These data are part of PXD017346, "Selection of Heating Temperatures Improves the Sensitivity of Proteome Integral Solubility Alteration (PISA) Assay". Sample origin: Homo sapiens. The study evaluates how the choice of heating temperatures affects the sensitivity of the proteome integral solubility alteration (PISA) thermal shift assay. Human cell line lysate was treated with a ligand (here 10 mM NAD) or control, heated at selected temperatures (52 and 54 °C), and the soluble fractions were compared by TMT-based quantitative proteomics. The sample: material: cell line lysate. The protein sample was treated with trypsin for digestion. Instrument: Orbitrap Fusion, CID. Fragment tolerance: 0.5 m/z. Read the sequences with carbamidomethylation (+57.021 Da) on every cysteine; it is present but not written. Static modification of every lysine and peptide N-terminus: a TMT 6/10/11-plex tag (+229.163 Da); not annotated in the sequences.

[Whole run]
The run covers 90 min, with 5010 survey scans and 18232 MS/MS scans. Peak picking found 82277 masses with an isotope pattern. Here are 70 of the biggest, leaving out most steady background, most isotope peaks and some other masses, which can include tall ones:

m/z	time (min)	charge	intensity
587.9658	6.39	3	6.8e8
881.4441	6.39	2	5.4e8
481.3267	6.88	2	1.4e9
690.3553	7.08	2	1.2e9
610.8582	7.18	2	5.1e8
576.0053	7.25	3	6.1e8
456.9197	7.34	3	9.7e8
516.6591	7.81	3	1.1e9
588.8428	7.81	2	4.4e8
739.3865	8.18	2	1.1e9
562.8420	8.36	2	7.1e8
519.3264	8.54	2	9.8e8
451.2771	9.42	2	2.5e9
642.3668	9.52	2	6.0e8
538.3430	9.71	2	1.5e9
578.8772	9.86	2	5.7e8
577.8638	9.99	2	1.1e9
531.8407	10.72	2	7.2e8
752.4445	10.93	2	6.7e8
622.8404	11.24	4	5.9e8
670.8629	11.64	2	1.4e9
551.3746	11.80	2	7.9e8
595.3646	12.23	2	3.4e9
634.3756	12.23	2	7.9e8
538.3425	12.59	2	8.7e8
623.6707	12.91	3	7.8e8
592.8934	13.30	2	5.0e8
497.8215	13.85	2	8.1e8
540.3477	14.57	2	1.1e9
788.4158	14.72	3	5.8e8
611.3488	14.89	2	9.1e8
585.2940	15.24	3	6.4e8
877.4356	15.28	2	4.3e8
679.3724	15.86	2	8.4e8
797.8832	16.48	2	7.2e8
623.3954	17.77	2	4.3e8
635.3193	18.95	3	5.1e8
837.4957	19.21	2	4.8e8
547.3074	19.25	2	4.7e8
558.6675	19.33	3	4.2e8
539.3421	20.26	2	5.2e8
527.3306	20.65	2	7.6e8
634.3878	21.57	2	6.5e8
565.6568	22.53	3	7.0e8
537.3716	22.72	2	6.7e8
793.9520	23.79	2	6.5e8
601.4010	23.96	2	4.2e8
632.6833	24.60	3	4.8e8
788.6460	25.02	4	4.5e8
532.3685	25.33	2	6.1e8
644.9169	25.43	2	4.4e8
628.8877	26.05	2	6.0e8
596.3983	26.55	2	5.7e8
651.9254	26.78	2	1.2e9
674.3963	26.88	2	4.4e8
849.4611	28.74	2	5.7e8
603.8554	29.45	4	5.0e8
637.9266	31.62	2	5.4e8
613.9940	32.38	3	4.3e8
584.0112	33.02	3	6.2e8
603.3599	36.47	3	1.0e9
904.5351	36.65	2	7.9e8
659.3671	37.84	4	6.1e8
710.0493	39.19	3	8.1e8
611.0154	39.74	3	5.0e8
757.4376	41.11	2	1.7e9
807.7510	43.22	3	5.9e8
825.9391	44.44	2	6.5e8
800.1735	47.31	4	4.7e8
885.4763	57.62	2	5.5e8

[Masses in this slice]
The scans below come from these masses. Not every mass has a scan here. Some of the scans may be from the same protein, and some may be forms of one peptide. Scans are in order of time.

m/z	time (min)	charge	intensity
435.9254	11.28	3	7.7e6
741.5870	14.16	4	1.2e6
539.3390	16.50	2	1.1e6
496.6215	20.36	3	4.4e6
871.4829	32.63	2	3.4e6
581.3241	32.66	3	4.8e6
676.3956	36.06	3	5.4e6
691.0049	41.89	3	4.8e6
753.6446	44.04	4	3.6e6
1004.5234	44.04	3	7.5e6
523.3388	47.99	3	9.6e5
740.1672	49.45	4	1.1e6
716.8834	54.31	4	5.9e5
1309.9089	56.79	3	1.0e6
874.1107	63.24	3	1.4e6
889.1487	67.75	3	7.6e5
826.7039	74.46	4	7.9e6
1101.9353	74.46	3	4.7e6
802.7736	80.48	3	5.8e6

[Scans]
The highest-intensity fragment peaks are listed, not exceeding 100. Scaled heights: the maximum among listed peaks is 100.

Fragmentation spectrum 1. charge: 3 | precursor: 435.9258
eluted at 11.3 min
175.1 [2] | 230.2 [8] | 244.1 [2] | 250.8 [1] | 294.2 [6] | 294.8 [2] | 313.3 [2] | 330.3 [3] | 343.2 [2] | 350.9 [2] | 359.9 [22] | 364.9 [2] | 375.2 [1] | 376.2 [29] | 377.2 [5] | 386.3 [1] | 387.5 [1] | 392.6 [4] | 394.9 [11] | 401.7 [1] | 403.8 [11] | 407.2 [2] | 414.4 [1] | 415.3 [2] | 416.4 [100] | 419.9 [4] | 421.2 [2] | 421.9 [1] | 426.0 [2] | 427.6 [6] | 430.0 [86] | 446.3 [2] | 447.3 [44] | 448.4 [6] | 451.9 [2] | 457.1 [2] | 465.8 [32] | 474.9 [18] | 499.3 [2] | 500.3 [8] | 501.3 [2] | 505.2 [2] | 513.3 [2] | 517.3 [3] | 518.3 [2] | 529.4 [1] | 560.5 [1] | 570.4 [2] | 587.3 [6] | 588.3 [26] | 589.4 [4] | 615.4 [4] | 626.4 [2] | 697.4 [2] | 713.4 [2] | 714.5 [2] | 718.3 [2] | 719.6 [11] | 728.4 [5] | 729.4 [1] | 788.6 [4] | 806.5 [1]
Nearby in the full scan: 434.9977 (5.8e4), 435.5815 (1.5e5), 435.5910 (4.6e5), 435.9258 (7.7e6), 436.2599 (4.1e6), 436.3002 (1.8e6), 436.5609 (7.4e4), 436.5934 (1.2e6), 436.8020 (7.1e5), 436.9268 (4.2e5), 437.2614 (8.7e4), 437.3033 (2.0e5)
First choice: LSSAMS[Dehydrated]AAK
ID confidence: 70%
Lower-ranked matches: none in contention
Assignments:
294.2: y4++
343.2: b1+
359.9: y5++
376.2: y1+
377.2: y1+ iso1
394.9: b6++
447.3: y2+
448.4: y2+ iso1
465.8: b8++
499.3: b3-H2O+
500.3: y3-H2O+
501.3: y3-H2O+ iso1
517.3: b3+
587.3: y4+
588.3: b4+
589.4: b4+ iso1
719.6: b5+

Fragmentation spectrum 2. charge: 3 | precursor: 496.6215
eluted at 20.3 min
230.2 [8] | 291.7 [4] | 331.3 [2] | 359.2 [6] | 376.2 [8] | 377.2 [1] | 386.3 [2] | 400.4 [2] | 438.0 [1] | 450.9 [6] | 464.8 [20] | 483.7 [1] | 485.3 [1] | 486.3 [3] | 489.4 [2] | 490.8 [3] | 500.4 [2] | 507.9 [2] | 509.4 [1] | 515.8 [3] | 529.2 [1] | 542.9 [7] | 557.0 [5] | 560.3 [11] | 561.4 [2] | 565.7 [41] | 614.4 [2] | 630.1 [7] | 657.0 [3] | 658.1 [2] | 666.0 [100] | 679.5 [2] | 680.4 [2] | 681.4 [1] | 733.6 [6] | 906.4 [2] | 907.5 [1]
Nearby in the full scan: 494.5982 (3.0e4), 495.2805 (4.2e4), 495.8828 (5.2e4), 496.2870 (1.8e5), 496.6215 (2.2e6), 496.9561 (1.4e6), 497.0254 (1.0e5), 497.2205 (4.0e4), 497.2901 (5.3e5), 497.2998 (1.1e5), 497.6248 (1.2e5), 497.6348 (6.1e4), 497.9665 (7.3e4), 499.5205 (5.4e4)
First choice: EVGVYEALK with a sodium ion in place of a proton (+21.982 Da); the site is not settled
ID confidence: 90%
Lower-ranked matches: none in contention
Assignments:
376.2: y1+
377.2: y1+ iso1
464.8: b6++
490.8: prec-H2O+++
500.4: b7++
515.8: y7++
560.3: y3+
561.4: y3+ iso1
565.7: y8++
614.4: b4+

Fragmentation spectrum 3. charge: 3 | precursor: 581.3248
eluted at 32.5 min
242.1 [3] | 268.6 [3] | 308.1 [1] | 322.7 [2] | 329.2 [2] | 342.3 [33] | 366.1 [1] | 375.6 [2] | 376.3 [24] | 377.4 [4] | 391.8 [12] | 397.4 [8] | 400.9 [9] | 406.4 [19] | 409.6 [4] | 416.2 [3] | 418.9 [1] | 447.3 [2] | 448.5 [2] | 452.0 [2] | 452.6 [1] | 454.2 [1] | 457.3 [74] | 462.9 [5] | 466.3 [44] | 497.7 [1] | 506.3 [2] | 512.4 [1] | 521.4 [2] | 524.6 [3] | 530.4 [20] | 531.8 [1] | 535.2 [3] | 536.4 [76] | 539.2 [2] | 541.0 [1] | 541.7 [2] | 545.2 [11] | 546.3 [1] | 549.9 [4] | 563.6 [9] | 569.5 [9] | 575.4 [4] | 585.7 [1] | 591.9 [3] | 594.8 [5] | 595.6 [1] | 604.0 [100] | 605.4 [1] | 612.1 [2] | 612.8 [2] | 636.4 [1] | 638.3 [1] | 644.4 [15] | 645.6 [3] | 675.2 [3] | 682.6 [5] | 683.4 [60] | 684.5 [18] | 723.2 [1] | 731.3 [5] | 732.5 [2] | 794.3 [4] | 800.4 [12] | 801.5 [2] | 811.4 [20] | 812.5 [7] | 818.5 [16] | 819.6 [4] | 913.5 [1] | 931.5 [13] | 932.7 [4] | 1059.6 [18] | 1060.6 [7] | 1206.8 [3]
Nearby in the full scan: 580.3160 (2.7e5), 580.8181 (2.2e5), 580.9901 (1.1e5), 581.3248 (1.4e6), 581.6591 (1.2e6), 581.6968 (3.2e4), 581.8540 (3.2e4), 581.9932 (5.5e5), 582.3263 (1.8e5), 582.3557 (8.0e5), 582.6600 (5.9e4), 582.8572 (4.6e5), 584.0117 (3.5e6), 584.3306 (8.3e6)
First choice: DSLVSSLQFCK
ID confidence: 99%
Lower-ranked matches: none in contention
Assignments:
268.6: y2++
342.3: y3++
376.3: y1+
377.4: y1+ iso1
400.9: b6-H2O++
406.4: y4++
457.3: b7-H2O++
462.9: y5++
466.3: b7++
506.3: y6++
530.4: b8++
536.4: y2+
545.2: b3+
546.3: b3+ iso1
549.9: y7++
594.8: b9-H2O++
604.0: b9++
644.4: b4+
683.4: y3+
684.5: y3+ iso1
731.3: b5+
732.5: b5+ iso1
794.3: y4-NH3+
800.4: b6-H2O+
801.5: b6-H2O+ iso1
811.4: y4+
812.5: y4+ iso1
818.5: b6+
819.6: b6+ iso1
931.5: b7+
932.7: b7+ iso1
1059.6: b8+
1060.6: b8+ iso1
1206.8: b9+

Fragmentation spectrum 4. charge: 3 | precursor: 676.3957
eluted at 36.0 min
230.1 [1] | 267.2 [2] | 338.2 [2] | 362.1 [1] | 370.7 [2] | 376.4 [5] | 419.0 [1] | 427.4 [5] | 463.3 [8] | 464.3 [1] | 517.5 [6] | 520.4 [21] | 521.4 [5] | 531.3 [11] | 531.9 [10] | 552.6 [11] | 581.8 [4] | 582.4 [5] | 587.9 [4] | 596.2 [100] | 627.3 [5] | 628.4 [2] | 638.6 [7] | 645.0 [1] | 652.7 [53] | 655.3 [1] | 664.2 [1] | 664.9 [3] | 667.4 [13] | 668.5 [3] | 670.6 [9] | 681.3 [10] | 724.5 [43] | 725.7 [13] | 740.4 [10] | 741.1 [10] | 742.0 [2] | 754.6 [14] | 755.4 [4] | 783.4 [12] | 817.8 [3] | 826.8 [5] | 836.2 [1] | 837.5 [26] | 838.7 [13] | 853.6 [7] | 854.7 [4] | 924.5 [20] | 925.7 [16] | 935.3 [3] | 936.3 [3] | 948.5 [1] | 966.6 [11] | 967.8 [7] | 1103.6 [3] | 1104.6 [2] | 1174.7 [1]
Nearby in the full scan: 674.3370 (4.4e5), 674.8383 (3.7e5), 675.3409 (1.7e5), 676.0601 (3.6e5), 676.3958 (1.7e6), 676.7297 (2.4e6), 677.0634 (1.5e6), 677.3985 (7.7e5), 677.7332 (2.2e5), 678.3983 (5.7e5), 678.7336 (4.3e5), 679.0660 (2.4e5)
First choice: AGPTALLAHEIGFGSK
ID confidence: 99%
Lower-ranked matches: none in contention
Assignments:
376.4: y1+
463.3: y2+
464.3: y2+ iso1
520.4: y3+
521.4: y3+ iso1
531.3: b9++
552.6: y8++
587.9: y9++
596.2: b10++
627.3: b5+
628.4: b5+ iso1
652.7: b11++
667.4: y4+
668.5: y4+ iso1
670.6: prec-H2O+++
681.3: b12++
724.5: y5+
740.4: b6+
754.6: b13++
783.4: b14++
837.5: y6+
853.6: b7+
854.7: b7+ iso1
924.5: b8+
966.6: y7+
967.8: y7+ iso1
1103.6: y8+
1104.6: y8+ iso1
1174.7: y9+

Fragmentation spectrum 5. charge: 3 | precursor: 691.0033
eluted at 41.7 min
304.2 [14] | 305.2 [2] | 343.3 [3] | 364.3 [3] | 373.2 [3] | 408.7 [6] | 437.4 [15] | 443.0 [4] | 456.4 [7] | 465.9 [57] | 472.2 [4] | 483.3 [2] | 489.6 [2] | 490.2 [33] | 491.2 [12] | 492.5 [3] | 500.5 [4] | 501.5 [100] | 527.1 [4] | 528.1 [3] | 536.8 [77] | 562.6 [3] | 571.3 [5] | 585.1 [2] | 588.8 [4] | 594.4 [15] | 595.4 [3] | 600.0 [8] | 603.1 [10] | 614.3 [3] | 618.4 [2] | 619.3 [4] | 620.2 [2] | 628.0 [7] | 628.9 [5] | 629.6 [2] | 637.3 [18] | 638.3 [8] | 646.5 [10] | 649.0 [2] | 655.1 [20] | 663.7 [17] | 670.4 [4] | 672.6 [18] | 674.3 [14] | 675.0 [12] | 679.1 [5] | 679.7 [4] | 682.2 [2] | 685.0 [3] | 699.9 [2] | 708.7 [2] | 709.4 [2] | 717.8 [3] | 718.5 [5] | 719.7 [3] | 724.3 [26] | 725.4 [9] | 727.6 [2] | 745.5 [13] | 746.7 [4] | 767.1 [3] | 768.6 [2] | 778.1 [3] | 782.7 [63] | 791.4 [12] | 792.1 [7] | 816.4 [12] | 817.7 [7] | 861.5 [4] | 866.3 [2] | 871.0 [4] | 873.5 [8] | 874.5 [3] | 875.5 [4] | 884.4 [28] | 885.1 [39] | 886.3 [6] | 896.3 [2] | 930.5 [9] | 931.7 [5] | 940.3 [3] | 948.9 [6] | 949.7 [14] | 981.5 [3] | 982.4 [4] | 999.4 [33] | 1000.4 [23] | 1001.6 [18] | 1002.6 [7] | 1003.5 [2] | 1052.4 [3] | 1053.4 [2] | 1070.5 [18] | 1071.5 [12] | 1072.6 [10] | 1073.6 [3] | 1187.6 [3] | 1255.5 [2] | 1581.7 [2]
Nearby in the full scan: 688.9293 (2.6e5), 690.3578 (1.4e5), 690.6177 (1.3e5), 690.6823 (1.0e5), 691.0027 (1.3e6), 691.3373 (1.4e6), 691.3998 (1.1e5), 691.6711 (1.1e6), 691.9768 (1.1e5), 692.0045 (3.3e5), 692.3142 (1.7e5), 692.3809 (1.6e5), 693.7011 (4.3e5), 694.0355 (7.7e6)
First choice: LLGTMAGGAADCSFWER
ID confidence: 99%
Lower-ranked matches: none in contention
Assignments:
304.2: y2+
343.3: b1+
437.4: b7++
456.4: b2+
465.9: b8++
472.2: y3-H2O+
490.2: y3+
491.2: y3+ iso1
501.5: b9++
536.8: b10++
571.3: y9++
594.4: b11++
614.3: b4+
637.3: y4+
638.3: y4+ iso1
663.7: y12++
674.3: b12++
717.8: b13++
724.3: y5+
725.4: y5+ iso1
745.5: b5+
782.7: b14-H2O++
791.4: b14++
816.4: b6+
873.5: b7+
874.5: b7+ iso1
884.4: y6+
930.5: b8+
948.9: b16++
981.5: y7-H2O+
982.4: y7-NH3+
999.4: y7+
1000.4: y7+ iso1
1052.4: y8-H2O+
1070.5: y8+
1071.5: y8+ iso1
1187.6: b11+
1255.5: y11+
1581.7: b14+

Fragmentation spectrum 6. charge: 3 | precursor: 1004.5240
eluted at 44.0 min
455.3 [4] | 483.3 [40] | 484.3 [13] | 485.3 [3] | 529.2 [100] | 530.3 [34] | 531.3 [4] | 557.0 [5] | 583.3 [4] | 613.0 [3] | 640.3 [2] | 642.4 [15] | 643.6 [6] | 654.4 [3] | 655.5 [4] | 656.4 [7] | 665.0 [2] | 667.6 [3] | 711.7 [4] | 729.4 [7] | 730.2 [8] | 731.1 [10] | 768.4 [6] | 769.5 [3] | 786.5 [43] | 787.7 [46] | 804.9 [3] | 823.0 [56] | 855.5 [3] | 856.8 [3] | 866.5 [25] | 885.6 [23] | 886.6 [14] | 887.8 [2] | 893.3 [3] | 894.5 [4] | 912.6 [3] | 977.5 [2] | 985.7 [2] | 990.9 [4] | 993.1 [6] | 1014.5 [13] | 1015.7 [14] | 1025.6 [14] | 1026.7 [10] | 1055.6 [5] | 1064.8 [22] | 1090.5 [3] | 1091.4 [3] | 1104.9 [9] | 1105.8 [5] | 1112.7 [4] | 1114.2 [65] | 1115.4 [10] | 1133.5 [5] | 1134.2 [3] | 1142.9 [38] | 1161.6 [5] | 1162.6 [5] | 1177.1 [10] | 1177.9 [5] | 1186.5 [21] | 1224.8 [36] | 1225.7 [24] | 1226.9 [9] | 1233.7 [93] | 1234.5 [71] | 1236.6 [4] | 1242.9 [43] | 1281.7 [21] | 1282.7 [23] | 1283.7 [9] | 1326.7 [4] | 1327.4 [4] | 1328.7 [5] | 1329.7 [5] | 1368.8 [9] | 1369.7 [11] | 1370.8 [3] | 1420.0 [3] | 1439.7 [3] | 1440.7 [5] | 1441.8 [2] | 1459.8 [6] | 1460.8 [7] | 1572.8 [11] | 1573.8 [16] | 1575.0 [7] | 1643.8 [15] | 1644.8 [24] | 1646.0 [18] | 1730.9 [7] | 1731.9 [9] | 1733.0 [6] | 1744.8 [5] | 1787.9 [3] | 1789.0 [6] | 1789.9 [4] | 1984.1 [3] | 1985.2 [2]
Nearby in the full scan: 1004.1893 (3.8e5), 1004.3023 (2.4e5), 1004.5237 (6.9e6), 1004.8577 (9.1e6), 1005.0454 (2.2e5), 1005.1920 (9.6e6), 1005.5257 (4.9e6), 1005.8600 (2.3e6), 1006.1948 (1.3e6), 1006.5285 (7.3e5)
First choice: GPVPSTSGISSEMLASGPIEVGSLPAGER
ID confidence: 99%
Lower-ranked matches: none in contention
Assignments:
455.3: a3+
483.3: b3+
484.3: b3+ iso1
529.2: y5+
530.3: y5+ iso1
613.0: y12++
642.4: y6+
643.6: y6+ iso1
729.4: y7+
786.5: y8+
855.5: b7+
885.6: y9+
886.6: y9+ iso1
912.6: b8+
1014.5: y10+
1025.6: b9+
1026.7: b9+ iso1
1112.7: b10+
1224.8: y12+
1225.7: y12+ iso1
1281.7: y13+
1328.7: b12+
1329.7: b12+ iso1
1368.8: y14+
1439.7: y15+
1459.8: b13+
1572.8: b14+
1643.8: b15+
1730.9: b16+
1731.9: b16+ iso1
1787.9: b17+

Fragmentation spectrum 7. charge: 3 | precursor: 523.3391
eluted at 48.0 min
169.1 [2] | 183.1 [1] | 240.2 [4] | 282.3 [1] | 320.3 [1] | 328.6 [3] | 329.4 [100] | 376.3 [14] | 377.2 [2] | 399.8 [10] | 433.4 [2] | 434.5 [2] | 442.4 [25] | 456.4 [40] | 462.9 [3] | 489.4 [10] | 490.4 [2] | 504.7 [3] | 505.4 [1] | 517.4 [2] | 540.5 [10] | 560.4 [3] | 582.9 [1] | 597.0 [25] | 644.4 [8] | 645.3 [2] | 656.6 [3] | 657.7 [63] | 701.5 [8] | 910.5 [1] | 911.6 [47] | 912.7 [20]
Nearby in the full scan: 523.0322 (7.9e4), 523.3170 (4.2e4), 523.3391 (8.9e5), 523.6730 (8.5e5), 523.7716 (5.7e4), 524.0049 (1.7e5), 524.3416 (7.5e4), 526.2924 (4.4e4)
First choice: IMGIGPIPAIK
ID confidence: 99%
Lower-ranked matches: none in contention
Assignments:
329.4: y4++
376.3: y1+
377.2: y1+ iso1
399.8: b6++
434.5: y6++
456.4: b7++
462.9: y7++
489.4: y2+
490.4: y2+ iso1
504.7: b8++
540.5: b9++
560.4: y3+
597.0: b10++
644.4: b4+
645.3: b4+ iso1
657.7: y4+
701.5: b5+
911.6: b7+
912.7: b7+ iso1

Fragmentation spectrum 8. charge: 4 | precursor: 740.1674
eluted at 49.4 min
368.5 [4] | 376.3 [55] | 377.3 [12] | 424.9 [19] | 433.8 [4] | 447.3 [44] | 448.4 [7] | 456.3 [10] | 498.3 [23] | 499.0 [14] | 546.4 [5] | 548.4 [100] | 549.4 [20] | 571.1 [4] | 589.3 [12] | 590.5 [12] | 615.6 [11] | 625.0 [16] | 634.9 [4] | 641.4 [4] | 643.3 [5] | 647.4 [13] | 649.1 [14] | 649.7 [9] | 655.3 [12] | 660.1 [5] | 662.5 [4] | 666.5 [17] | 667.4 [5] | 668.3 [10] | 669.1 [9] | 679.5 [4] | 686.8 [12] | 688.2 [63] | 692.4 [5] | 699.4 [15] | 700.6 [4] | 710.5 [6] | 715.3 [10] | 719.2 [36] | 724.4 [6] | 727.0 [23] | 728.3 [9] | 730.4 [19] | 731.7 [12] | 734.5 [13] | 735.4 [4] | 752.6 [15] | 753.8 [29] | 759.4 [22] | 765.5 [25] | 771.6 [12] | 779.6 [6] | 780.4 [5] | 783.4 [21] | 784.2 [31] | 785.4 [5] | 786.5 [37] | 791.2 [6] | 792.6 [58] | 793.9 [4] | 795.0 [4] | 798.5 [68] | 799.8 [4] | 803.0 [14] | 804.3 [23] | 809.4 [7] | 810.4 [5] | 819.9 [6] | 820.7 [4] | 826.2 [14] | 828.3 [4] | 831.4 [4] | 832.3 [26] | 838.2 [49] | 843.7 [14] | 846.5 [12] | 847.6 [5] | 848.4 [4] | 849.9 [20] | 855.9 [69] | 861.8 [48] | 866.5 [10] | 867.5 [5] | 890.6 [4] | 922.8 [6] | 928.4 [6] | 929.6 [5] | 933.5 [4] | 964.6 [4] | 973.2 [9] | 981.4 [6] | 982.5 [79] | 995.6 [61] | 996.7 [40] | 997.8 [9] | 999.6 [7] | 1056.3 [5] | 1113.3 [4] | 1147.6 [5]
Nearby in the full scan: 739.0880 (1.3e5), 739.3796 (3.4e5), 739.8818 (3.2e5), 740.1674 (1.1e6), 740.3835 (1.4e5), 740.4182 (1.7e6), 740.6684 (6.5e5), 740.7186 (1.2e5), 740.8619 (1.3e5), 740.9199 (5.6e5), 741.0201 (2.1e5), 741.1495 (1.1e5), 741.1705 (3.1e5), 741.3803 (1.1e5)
First choice: ILPISLEPSSSTEPTQSNLSVTAK
ID confidence: 99%
Lower-ranked matches: none in contention
Assignments:
376.3: y1+
377.3: y1+ iso1
447.3: y2+
448.4: y2+ iso1
456.3: b2+
548.4: y3+
549.4: y3+ iso1
647.4: y4+
666.5: b4+
667.4: b4+ iso1
728.3: b12++
734.5: y5+
752.6: y12++
792.6: b13++
803.0: y13++
846.5: y14++
866.5: b6+
867.5: b6+ iso1
933.5: y16++
982.5: y17++
995.6: b7+
996.7: b7+ iso1

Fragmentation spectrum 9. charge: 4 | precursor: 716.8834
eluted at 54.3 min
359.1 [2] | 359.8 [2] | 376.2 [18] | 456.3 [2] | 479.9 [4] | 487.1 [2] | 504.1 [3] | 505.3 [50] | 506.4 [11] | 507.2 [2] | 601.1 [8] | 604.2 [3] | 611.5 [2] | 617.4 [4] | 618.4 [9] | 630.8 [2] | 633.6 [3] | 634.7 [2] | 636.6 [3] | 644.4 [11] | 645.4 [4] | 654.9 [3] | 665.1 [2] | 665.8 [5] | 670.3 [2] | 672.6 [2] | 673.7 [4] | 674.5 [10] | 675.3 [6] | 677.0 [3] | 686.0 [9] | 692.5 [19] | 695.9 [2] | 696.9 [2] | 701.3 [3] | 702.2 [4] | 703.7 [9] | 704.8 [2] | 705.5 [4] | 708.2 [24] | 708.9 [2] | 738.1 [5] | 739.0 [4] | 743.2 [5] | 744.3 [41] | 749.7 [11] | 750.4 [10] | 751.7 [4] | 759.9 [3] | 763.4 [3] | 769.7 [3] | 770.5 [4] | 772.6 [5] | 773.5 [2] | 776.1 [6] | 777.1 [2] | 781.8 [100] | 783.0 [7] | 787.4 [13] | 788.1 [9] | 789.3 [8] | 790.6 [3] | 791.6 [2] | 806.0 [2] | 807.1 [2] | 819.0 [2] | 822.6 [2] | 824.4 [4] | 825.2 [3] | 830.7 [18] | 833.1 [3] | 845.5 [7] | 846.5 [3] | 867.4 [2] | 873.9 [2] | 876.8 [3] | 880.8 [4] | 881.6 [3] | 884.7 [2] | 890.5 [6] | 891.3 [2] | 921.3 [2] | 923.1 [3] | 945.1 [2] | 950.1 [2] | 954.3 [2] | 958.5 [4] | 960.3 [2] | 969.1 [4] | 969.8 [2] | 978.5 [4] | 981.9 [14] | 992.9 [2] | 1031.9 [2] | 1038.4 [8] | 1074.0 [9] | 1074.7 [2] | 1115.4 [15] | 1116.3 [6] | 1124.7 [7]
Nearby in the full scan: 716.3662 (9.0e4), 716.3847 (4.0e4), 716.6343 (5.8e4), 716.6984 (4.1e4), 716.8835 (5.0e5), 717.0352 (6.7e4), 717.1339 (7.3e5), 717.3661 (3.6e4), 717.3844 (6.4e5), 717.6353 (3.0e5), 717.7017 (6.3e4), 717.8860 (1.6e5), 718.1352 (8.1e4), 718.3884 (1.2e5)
First choice: DQMLQIQNSTEPDPLLATLEK + a sodium ion in place of a proton (+21.982 Da) (site open)
ID confidence: 90%
Lower-ranked matches: none in contention
Assignments:
376.2: y1+
505.3: y2+
506.4: y2+ iso1
601.1: b8++
604.2: b3+
618.4: y3+
644.4: b9++
674.5: y10++
686.0: b10-H2O++
750.4: b11-H2O++
789.3: y12++
845.5: b5+
846.5: b5+ iso1
958.5: b6+
981.9: b15++
1074.0: b17++

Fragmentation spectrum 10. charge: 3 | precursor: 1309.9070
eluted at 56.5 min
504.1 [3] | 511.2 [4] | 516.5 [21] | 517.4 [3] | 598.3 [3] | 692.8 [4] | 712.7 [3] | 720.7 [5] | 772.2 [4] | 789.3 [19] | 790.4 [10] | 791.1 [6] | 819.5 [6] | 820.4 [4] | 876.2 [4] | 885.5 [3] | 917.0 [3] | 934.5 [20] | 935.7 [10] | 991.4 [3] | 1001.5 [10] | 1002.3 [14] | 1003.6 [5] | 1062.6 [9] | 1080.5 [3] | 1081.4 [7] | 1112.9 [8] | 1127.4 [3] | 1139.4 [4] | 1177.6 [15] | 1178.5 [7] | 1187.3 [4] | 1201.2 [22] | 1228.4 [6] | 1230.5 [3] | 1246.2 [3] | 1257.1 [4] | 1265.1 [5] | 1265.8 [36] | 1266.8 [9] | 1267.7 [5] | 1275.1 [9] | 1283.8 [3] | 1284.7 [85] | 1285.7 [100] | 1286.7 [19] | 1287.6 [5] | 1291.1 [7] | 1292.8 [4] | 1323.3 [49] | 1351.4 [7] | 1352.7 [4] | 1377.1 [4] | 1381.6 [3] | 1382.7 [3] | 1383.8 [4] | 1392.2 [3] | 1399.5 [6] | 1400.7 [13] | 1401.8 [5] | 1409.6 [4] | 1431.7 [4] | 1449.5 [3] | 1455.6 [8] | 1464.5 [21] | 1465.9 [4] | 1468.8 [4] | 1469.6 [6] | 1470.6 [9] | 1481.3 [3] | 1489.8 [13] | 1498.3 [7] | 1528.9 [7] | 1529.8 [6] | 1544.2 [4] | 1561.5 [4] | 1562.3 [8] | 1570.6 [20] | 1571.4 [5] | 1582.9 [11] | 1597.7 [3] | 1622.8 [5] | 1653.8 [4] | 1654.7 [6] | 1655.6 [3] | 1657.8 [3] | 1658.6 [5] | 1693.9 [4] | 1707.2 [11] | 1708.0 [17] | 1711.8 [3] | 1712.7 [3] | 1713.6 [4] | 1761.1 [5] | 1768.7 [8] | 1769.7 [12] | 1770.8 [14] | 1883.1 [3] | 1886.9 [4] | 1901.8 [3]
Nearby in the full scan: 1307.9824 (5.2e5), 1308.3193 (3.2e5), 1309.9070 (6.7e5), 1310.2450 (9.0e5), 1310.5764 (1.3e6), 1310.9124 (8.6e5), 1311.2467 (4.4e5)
First choice: NGDGFVDQDEYIADMFSHEEN[Deamidated]GPEPDWVLSER
ID confidence: 95%
Lower-ranked matches: none in contention
Assignments:
516.5: b3+
517.4: b3+ iso1
789.3: y6+
790.4: y6+ iso1
819.5: b6+
820.4: b6+ iso1
934.5: b7+
1001.5: y8+
1062.6: b8+
1080.5: y18++
1177.6: b9+
1178.5: b9+ iso1
1265.1: b20++
1284.7: y11+
1464.5: b24++
1570.6: b26++
1582.9: b12+
1653.8: b13+
1657.8: y14+
1707.2: y29++
1768.7: b14+
1769.7: b29++

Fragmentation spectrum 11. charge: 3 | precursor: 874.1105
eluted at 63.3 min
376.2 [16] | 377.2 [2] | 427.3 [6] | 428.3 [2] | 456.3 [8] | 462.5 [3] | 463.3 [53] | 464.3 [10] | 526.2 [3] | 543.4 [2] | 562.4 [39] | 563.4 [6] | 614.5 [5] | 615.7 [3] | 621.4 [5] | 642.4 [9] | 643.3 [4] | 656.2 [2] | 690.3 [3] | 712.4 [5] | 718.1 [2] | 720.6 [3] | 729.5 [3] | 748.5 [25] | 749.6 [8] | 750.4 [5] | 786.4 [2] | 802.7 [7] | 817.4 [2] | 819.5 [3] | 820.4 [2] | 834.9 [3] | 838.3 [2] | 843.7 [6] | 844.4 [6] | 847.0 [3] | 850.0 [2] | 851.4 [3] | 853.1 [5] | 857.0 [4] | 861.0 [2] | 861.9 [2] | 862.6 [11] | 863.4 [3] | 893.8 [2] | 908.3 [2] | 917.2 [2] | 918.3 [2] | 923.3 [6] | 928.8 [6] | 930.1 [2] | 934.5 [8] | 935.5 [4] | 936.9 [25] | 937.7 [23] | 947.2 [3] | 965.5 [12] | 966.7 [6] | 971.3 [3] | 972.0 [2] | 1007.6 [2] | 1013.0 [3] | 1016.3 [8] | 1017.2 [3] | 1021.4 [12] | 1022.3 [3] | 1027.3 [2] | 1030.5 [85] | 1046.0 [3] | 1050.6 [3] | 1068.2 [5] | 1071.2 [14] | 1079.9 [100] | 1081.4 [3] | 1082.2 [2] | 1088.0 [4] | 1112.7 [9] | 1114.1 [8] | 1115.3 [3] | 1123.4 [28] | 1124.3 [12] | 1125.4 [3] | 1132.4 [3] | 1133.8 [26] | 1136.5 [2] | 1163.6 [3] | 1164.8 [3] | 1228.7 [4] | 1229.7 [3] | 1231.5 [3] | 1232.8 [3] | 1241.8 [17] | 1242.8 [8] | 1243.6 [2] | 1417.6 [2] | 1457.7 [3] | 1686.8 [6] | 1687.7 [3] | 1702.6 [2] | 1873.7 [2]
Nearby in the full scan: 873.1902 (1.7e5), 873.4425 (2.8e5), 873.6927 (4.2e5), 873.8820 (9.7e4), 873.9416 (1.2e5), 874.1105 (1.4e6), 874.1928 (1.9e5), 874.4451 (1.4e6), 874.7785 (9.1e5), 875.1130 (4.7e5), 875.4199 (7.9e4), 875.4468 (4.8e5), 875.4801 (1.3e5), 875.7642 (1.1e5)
First choice: LISVCYFESENDWWVSK
ID confidence: 99%
Lower-ranked matches: none in contention
Assignments:
376.2: y1+
377.2: y1+ iso1
456.3: b2+
463.3: y2+
464.3: y2+ iso1
543.4: b3+
562.4: y3+
563.4: y3+ iso1
621.4: b8++
642.4: b4+
643.3: b4+ iso1
690.3: y9++
729.5: b10++
748.5: y4+
749.6: y4+ iso1
786.4: b11++
834.9: b12-H2O++
934.5: y5+
935.5: y5+ iso1
936.9: b13++
965.5: b6+
966.7: b6+ iso1
1021.4: b14-H2O++ or b14-NH3++
1030.5: b14++
1079.9: b15++
1112.7: b7+
1114.1: b16-H2O++
1123.4: b16++
1163.6: y7+
1241.8: b8+
1242.8: b8+ iso1
1457.7: b10+
1686.8: b12+
1687.7: b12+ iso1

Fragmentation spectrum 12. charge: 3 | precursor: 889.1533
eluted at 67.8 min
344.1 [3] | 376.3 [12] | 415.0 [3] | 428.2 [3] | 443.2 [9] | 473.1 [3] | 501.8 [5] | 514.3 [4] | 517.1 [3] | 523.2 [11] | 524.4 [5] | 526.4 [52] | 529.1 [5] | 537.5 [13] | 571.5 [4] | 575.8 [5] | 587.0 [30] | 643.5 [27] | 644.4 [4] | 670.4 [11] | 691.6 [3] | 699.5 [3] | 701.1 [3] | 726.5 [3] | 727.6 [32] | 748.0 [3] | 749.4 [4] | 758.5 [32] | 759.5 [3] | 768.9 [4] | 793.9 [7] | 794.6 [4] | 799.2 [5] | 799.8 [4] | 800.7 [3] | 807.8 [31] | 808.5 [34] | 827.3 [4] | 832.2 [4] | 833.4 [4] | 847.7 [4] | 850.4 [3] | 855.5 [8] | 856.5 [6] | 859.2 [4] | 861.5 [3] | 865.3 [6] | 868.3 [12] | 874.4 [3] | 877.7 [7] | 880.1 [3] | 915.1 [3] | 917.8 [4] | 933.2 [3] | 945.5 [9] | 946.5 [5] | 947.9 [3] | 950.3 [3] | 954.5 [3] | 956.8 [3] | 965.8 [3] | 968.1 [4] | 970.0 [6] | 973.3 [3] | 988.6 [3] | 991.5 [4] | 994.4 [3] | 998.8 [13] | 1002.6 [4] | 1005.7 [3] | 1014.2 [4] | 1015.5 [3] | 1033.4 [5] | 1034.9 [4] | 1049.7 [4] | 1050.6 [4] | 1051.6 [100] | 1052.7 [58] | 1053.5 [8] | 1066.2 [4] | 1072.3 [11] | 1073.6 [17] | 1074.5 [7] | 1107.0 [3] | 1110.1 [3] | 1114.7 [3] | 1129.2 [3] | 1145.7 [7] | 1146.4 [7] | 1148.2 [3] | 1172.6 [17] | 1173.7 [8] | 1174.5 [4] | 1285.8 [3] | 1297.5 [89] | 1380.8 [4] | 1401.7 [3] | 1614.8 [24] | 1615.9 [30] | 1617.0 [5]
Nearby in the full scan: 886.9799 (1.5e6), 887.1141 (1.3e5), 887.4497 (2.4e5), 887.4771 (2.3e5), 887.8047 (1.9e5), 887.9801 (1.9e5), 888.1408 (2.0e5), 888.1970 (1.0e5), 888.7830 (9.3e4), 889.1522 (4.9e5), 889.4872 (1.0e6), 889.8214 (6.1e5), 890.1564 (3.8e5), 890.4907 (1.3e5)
First choice: LSCQNLGAVLDDVPVQGFFK
ID confidence: 99%
Lower-ranked matches: none in contention
Assignments:
376.3: y1+
523.2: y2+
524.4: y2+ iso1
526.4: y7++
537.5: b8++
587.0: b9++
643.5: b10++
670.4: y3+
727.6: y4+
758.5: b12++
807.8: b13++
855.5: y5+
945.5: b6+
946.5: b6+ iso1
970.0: b16++
998.8: b17++
1002.6: b7+
1051.6: y7+
1052.7: y7+ iso1
1072.3: b18++
1073.6: b8+
1074.5: b8+ iso1
1145.7: b19++
1172.6: b9+
1173.7: b9+ iso1
1285.8: b10+
1380.8: y10+
1614.8: b13+
1615.9: b13+ iso1

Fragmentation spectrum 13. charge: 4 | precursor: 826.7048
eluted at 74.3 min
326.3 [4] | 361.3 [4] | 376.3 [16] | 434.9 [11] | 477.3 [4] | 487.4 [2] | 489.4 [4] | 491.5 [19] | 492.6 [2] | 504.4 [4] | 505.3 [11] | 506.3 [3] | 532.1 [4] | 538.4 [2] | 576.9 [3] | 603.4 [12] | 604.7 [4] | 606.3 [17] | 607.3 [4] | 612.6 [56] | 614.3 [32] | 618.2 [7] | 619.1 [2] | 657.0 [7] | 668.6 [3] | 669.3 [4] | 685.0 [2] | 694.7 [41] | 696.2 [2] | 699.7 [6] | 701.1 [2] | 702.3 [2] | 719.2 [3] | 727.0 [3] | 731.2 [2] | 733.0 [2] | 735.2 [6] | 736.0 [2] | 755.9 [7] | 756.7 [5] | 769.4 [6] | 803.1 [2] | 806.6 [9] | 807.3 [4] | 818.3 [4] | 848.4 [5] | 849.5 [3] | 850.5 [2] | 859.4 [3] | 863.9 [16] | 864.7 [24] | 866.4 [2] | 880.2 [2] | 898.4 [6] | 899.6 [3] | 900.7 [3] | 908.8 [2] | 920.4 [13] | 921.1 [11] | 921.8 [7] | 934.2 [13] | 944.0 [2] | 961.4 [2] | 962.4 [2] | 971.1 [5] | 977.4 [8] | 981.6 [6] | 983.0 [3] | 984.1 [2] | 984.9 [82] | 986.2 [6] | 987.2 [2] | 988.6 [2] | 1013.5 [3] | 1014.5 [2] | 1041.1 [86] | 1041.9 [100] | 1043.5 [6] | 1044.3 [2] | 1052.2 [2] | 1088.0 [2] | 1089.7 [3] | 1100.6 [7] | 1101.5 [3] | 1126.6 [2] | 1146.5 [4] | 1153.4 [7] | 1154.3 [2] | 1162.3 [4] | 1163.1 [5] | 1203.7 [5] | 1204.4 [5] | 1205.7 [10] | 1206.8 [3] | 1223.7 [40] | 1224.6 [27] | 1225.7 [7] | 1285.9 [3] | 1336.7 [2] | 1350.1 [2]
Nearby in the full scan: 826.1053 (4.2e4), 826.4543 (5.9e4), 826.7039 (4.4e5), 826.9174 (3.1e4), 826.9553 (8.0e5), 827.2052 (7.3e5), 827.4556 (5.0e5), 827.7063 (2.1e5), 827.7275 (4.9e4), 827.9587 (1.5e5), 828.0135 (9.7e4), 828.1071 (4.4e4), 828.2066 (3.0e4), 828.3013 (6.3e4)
First choice: VLHAAFIPFGDITDIQIPLDYETEK
ID confidence: 99%
Lower-ranked matches: none in contention
Assignments:
376.3: y1+
434.9: b6++
491.5: b7++
505.3: y2+
506.3: y2+ iso1
606.3: y3+
607.3: y3+ iso1
612.6: y8++
755.9: b12++
806.6: b13++
863.9: b14++
898.4: y5+
920.4: b15++
981.6: b7+
984.9: b16++
1013.5: y6+
1014.5: y6+ iso1
1041.1: b17++
1089.7: b18++
1162.3: y18++
1203.7: b20++
1205.7: y8-H2O+
1206.8: y8-H2O+ iso1
1223.7: y8+
1224.6: y8+ iso1

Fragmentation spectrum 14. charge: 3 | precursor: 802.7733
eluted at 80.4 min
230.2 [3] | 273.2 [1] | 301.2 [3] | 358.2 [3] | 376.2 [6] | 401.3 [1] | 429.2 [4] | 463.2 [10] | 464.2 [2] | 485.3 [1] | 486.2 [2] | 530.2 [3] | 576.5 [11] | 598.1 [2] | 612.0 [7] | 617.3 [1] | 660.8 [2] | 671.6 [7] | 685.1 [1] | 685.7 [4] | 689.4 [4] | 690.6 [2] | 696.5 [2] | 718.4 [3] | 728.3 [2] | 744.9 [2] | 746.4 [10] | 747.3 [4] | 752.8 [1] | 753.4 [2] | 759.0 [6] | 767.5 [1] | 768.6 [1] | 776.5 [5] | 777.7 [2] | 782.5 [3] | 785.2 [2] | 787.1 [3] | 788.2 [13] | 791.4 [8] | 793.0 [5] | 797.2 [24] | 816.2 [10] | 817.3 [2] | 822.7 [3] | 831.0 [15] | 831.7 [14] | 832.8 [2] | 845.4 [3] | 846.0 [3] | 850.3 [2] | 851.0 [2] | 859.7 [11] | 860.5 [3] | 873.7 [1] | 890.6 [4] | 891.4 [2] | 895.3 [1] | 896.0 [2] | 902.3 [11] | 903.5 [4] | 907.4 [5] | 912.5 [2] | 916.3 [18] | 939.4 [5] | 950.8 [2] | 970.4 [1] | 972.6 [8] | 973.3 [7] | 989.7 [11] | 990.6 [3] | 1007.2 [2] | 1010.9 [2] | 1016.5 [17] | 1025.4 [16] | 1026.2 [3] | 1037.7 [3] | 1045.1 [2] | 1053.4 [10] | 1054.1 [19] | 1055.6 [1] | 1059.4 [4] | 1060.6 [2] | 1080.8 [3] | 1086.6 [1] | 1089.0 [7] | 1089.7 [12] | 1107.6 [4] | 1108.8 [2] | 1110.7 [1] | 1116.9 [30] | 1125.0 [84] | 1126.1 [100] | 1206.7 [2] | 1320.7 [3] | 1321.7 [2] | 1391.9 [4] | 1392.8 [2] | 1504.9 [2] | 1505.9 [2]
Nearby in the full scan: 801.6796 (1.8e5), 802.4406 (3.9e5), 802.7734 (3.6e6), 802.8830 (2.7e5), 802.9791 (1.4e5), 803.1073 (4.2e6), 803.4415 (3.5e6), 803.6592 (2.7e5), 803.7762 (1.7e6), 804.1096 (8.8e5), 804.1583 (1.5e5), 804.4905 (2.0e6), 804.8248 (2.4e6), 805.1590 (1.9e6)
First choice: unidentified

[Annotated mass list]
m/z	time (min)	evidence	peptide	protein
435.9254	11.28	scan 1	LSSAMS[Dehydrated]AAK (uncertain)	MDH1, if the peptide is right
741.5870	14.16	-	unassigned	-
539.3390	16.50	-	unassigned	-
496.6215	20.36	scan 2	EVGVYEALK + a sodium ion in place of a proton (+21.982 Da) (site open)	MDH1
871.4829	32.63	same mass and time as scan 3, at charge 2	DSLVSSLQFCK	CPSF2
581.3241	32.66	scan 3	DSLVSSLQFCK	CPSF2
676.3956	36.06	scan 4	AGPTALLAHEIGFGSK	PARK7
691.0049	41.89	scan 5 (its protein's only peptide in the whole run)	LLGTMAGGAADCSFWER	PSMB5 (rests on one peptide)
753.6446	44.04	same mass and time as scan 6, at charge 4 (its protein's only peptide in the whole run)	GPVPSTSGISSEMLASGPIEVGSLPAGER	USP19 (rests on one peptide)
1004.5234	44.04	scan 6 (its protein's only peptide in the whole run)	GPVPSTSGISSEMLASGPIEVGSLPAGER	USP19 (rests on one peptide)
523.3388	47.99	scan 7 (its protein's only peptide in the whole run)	IMGIGPIPAIK	ACAT2 (rests on one peptide)
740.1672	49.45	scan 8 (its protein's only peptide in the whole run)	ILPISLEPSSSTEPTQSNLSVTAK	RBM18 (rests on one peptide)
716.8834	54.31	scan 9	DQMLQIQNSTEPDPLLATLEK, carrying a sodium ion in place of a proton (+21.982 Da) at an undetermined site	PPP6R3
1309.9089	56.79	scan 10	NGDGFVDQDEYIADMFSHEEN[Deamidated]GPEPDWVLSER	RCN1
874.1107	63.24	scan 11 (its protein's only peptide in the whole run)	LISVCYFESENDWWVSK	ARPC1A (rests on one peptide)
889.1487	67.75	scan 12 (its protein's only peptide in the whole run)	LSCQNLGAVLDDVPVQGFFK	PDCD11 (rests on one peptide)
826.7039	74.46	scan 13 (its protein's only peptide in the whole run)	VLHAAFIPFGDITDIQIPLDYETEK	PPIE (rests on one peptide)
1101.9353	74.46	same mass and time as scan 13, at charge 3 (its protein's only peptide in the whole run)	VLHAAFIPFGDITDIQIPLDYETEK	PPIE (rests on one peptide)
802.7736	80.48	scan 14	unassigned	-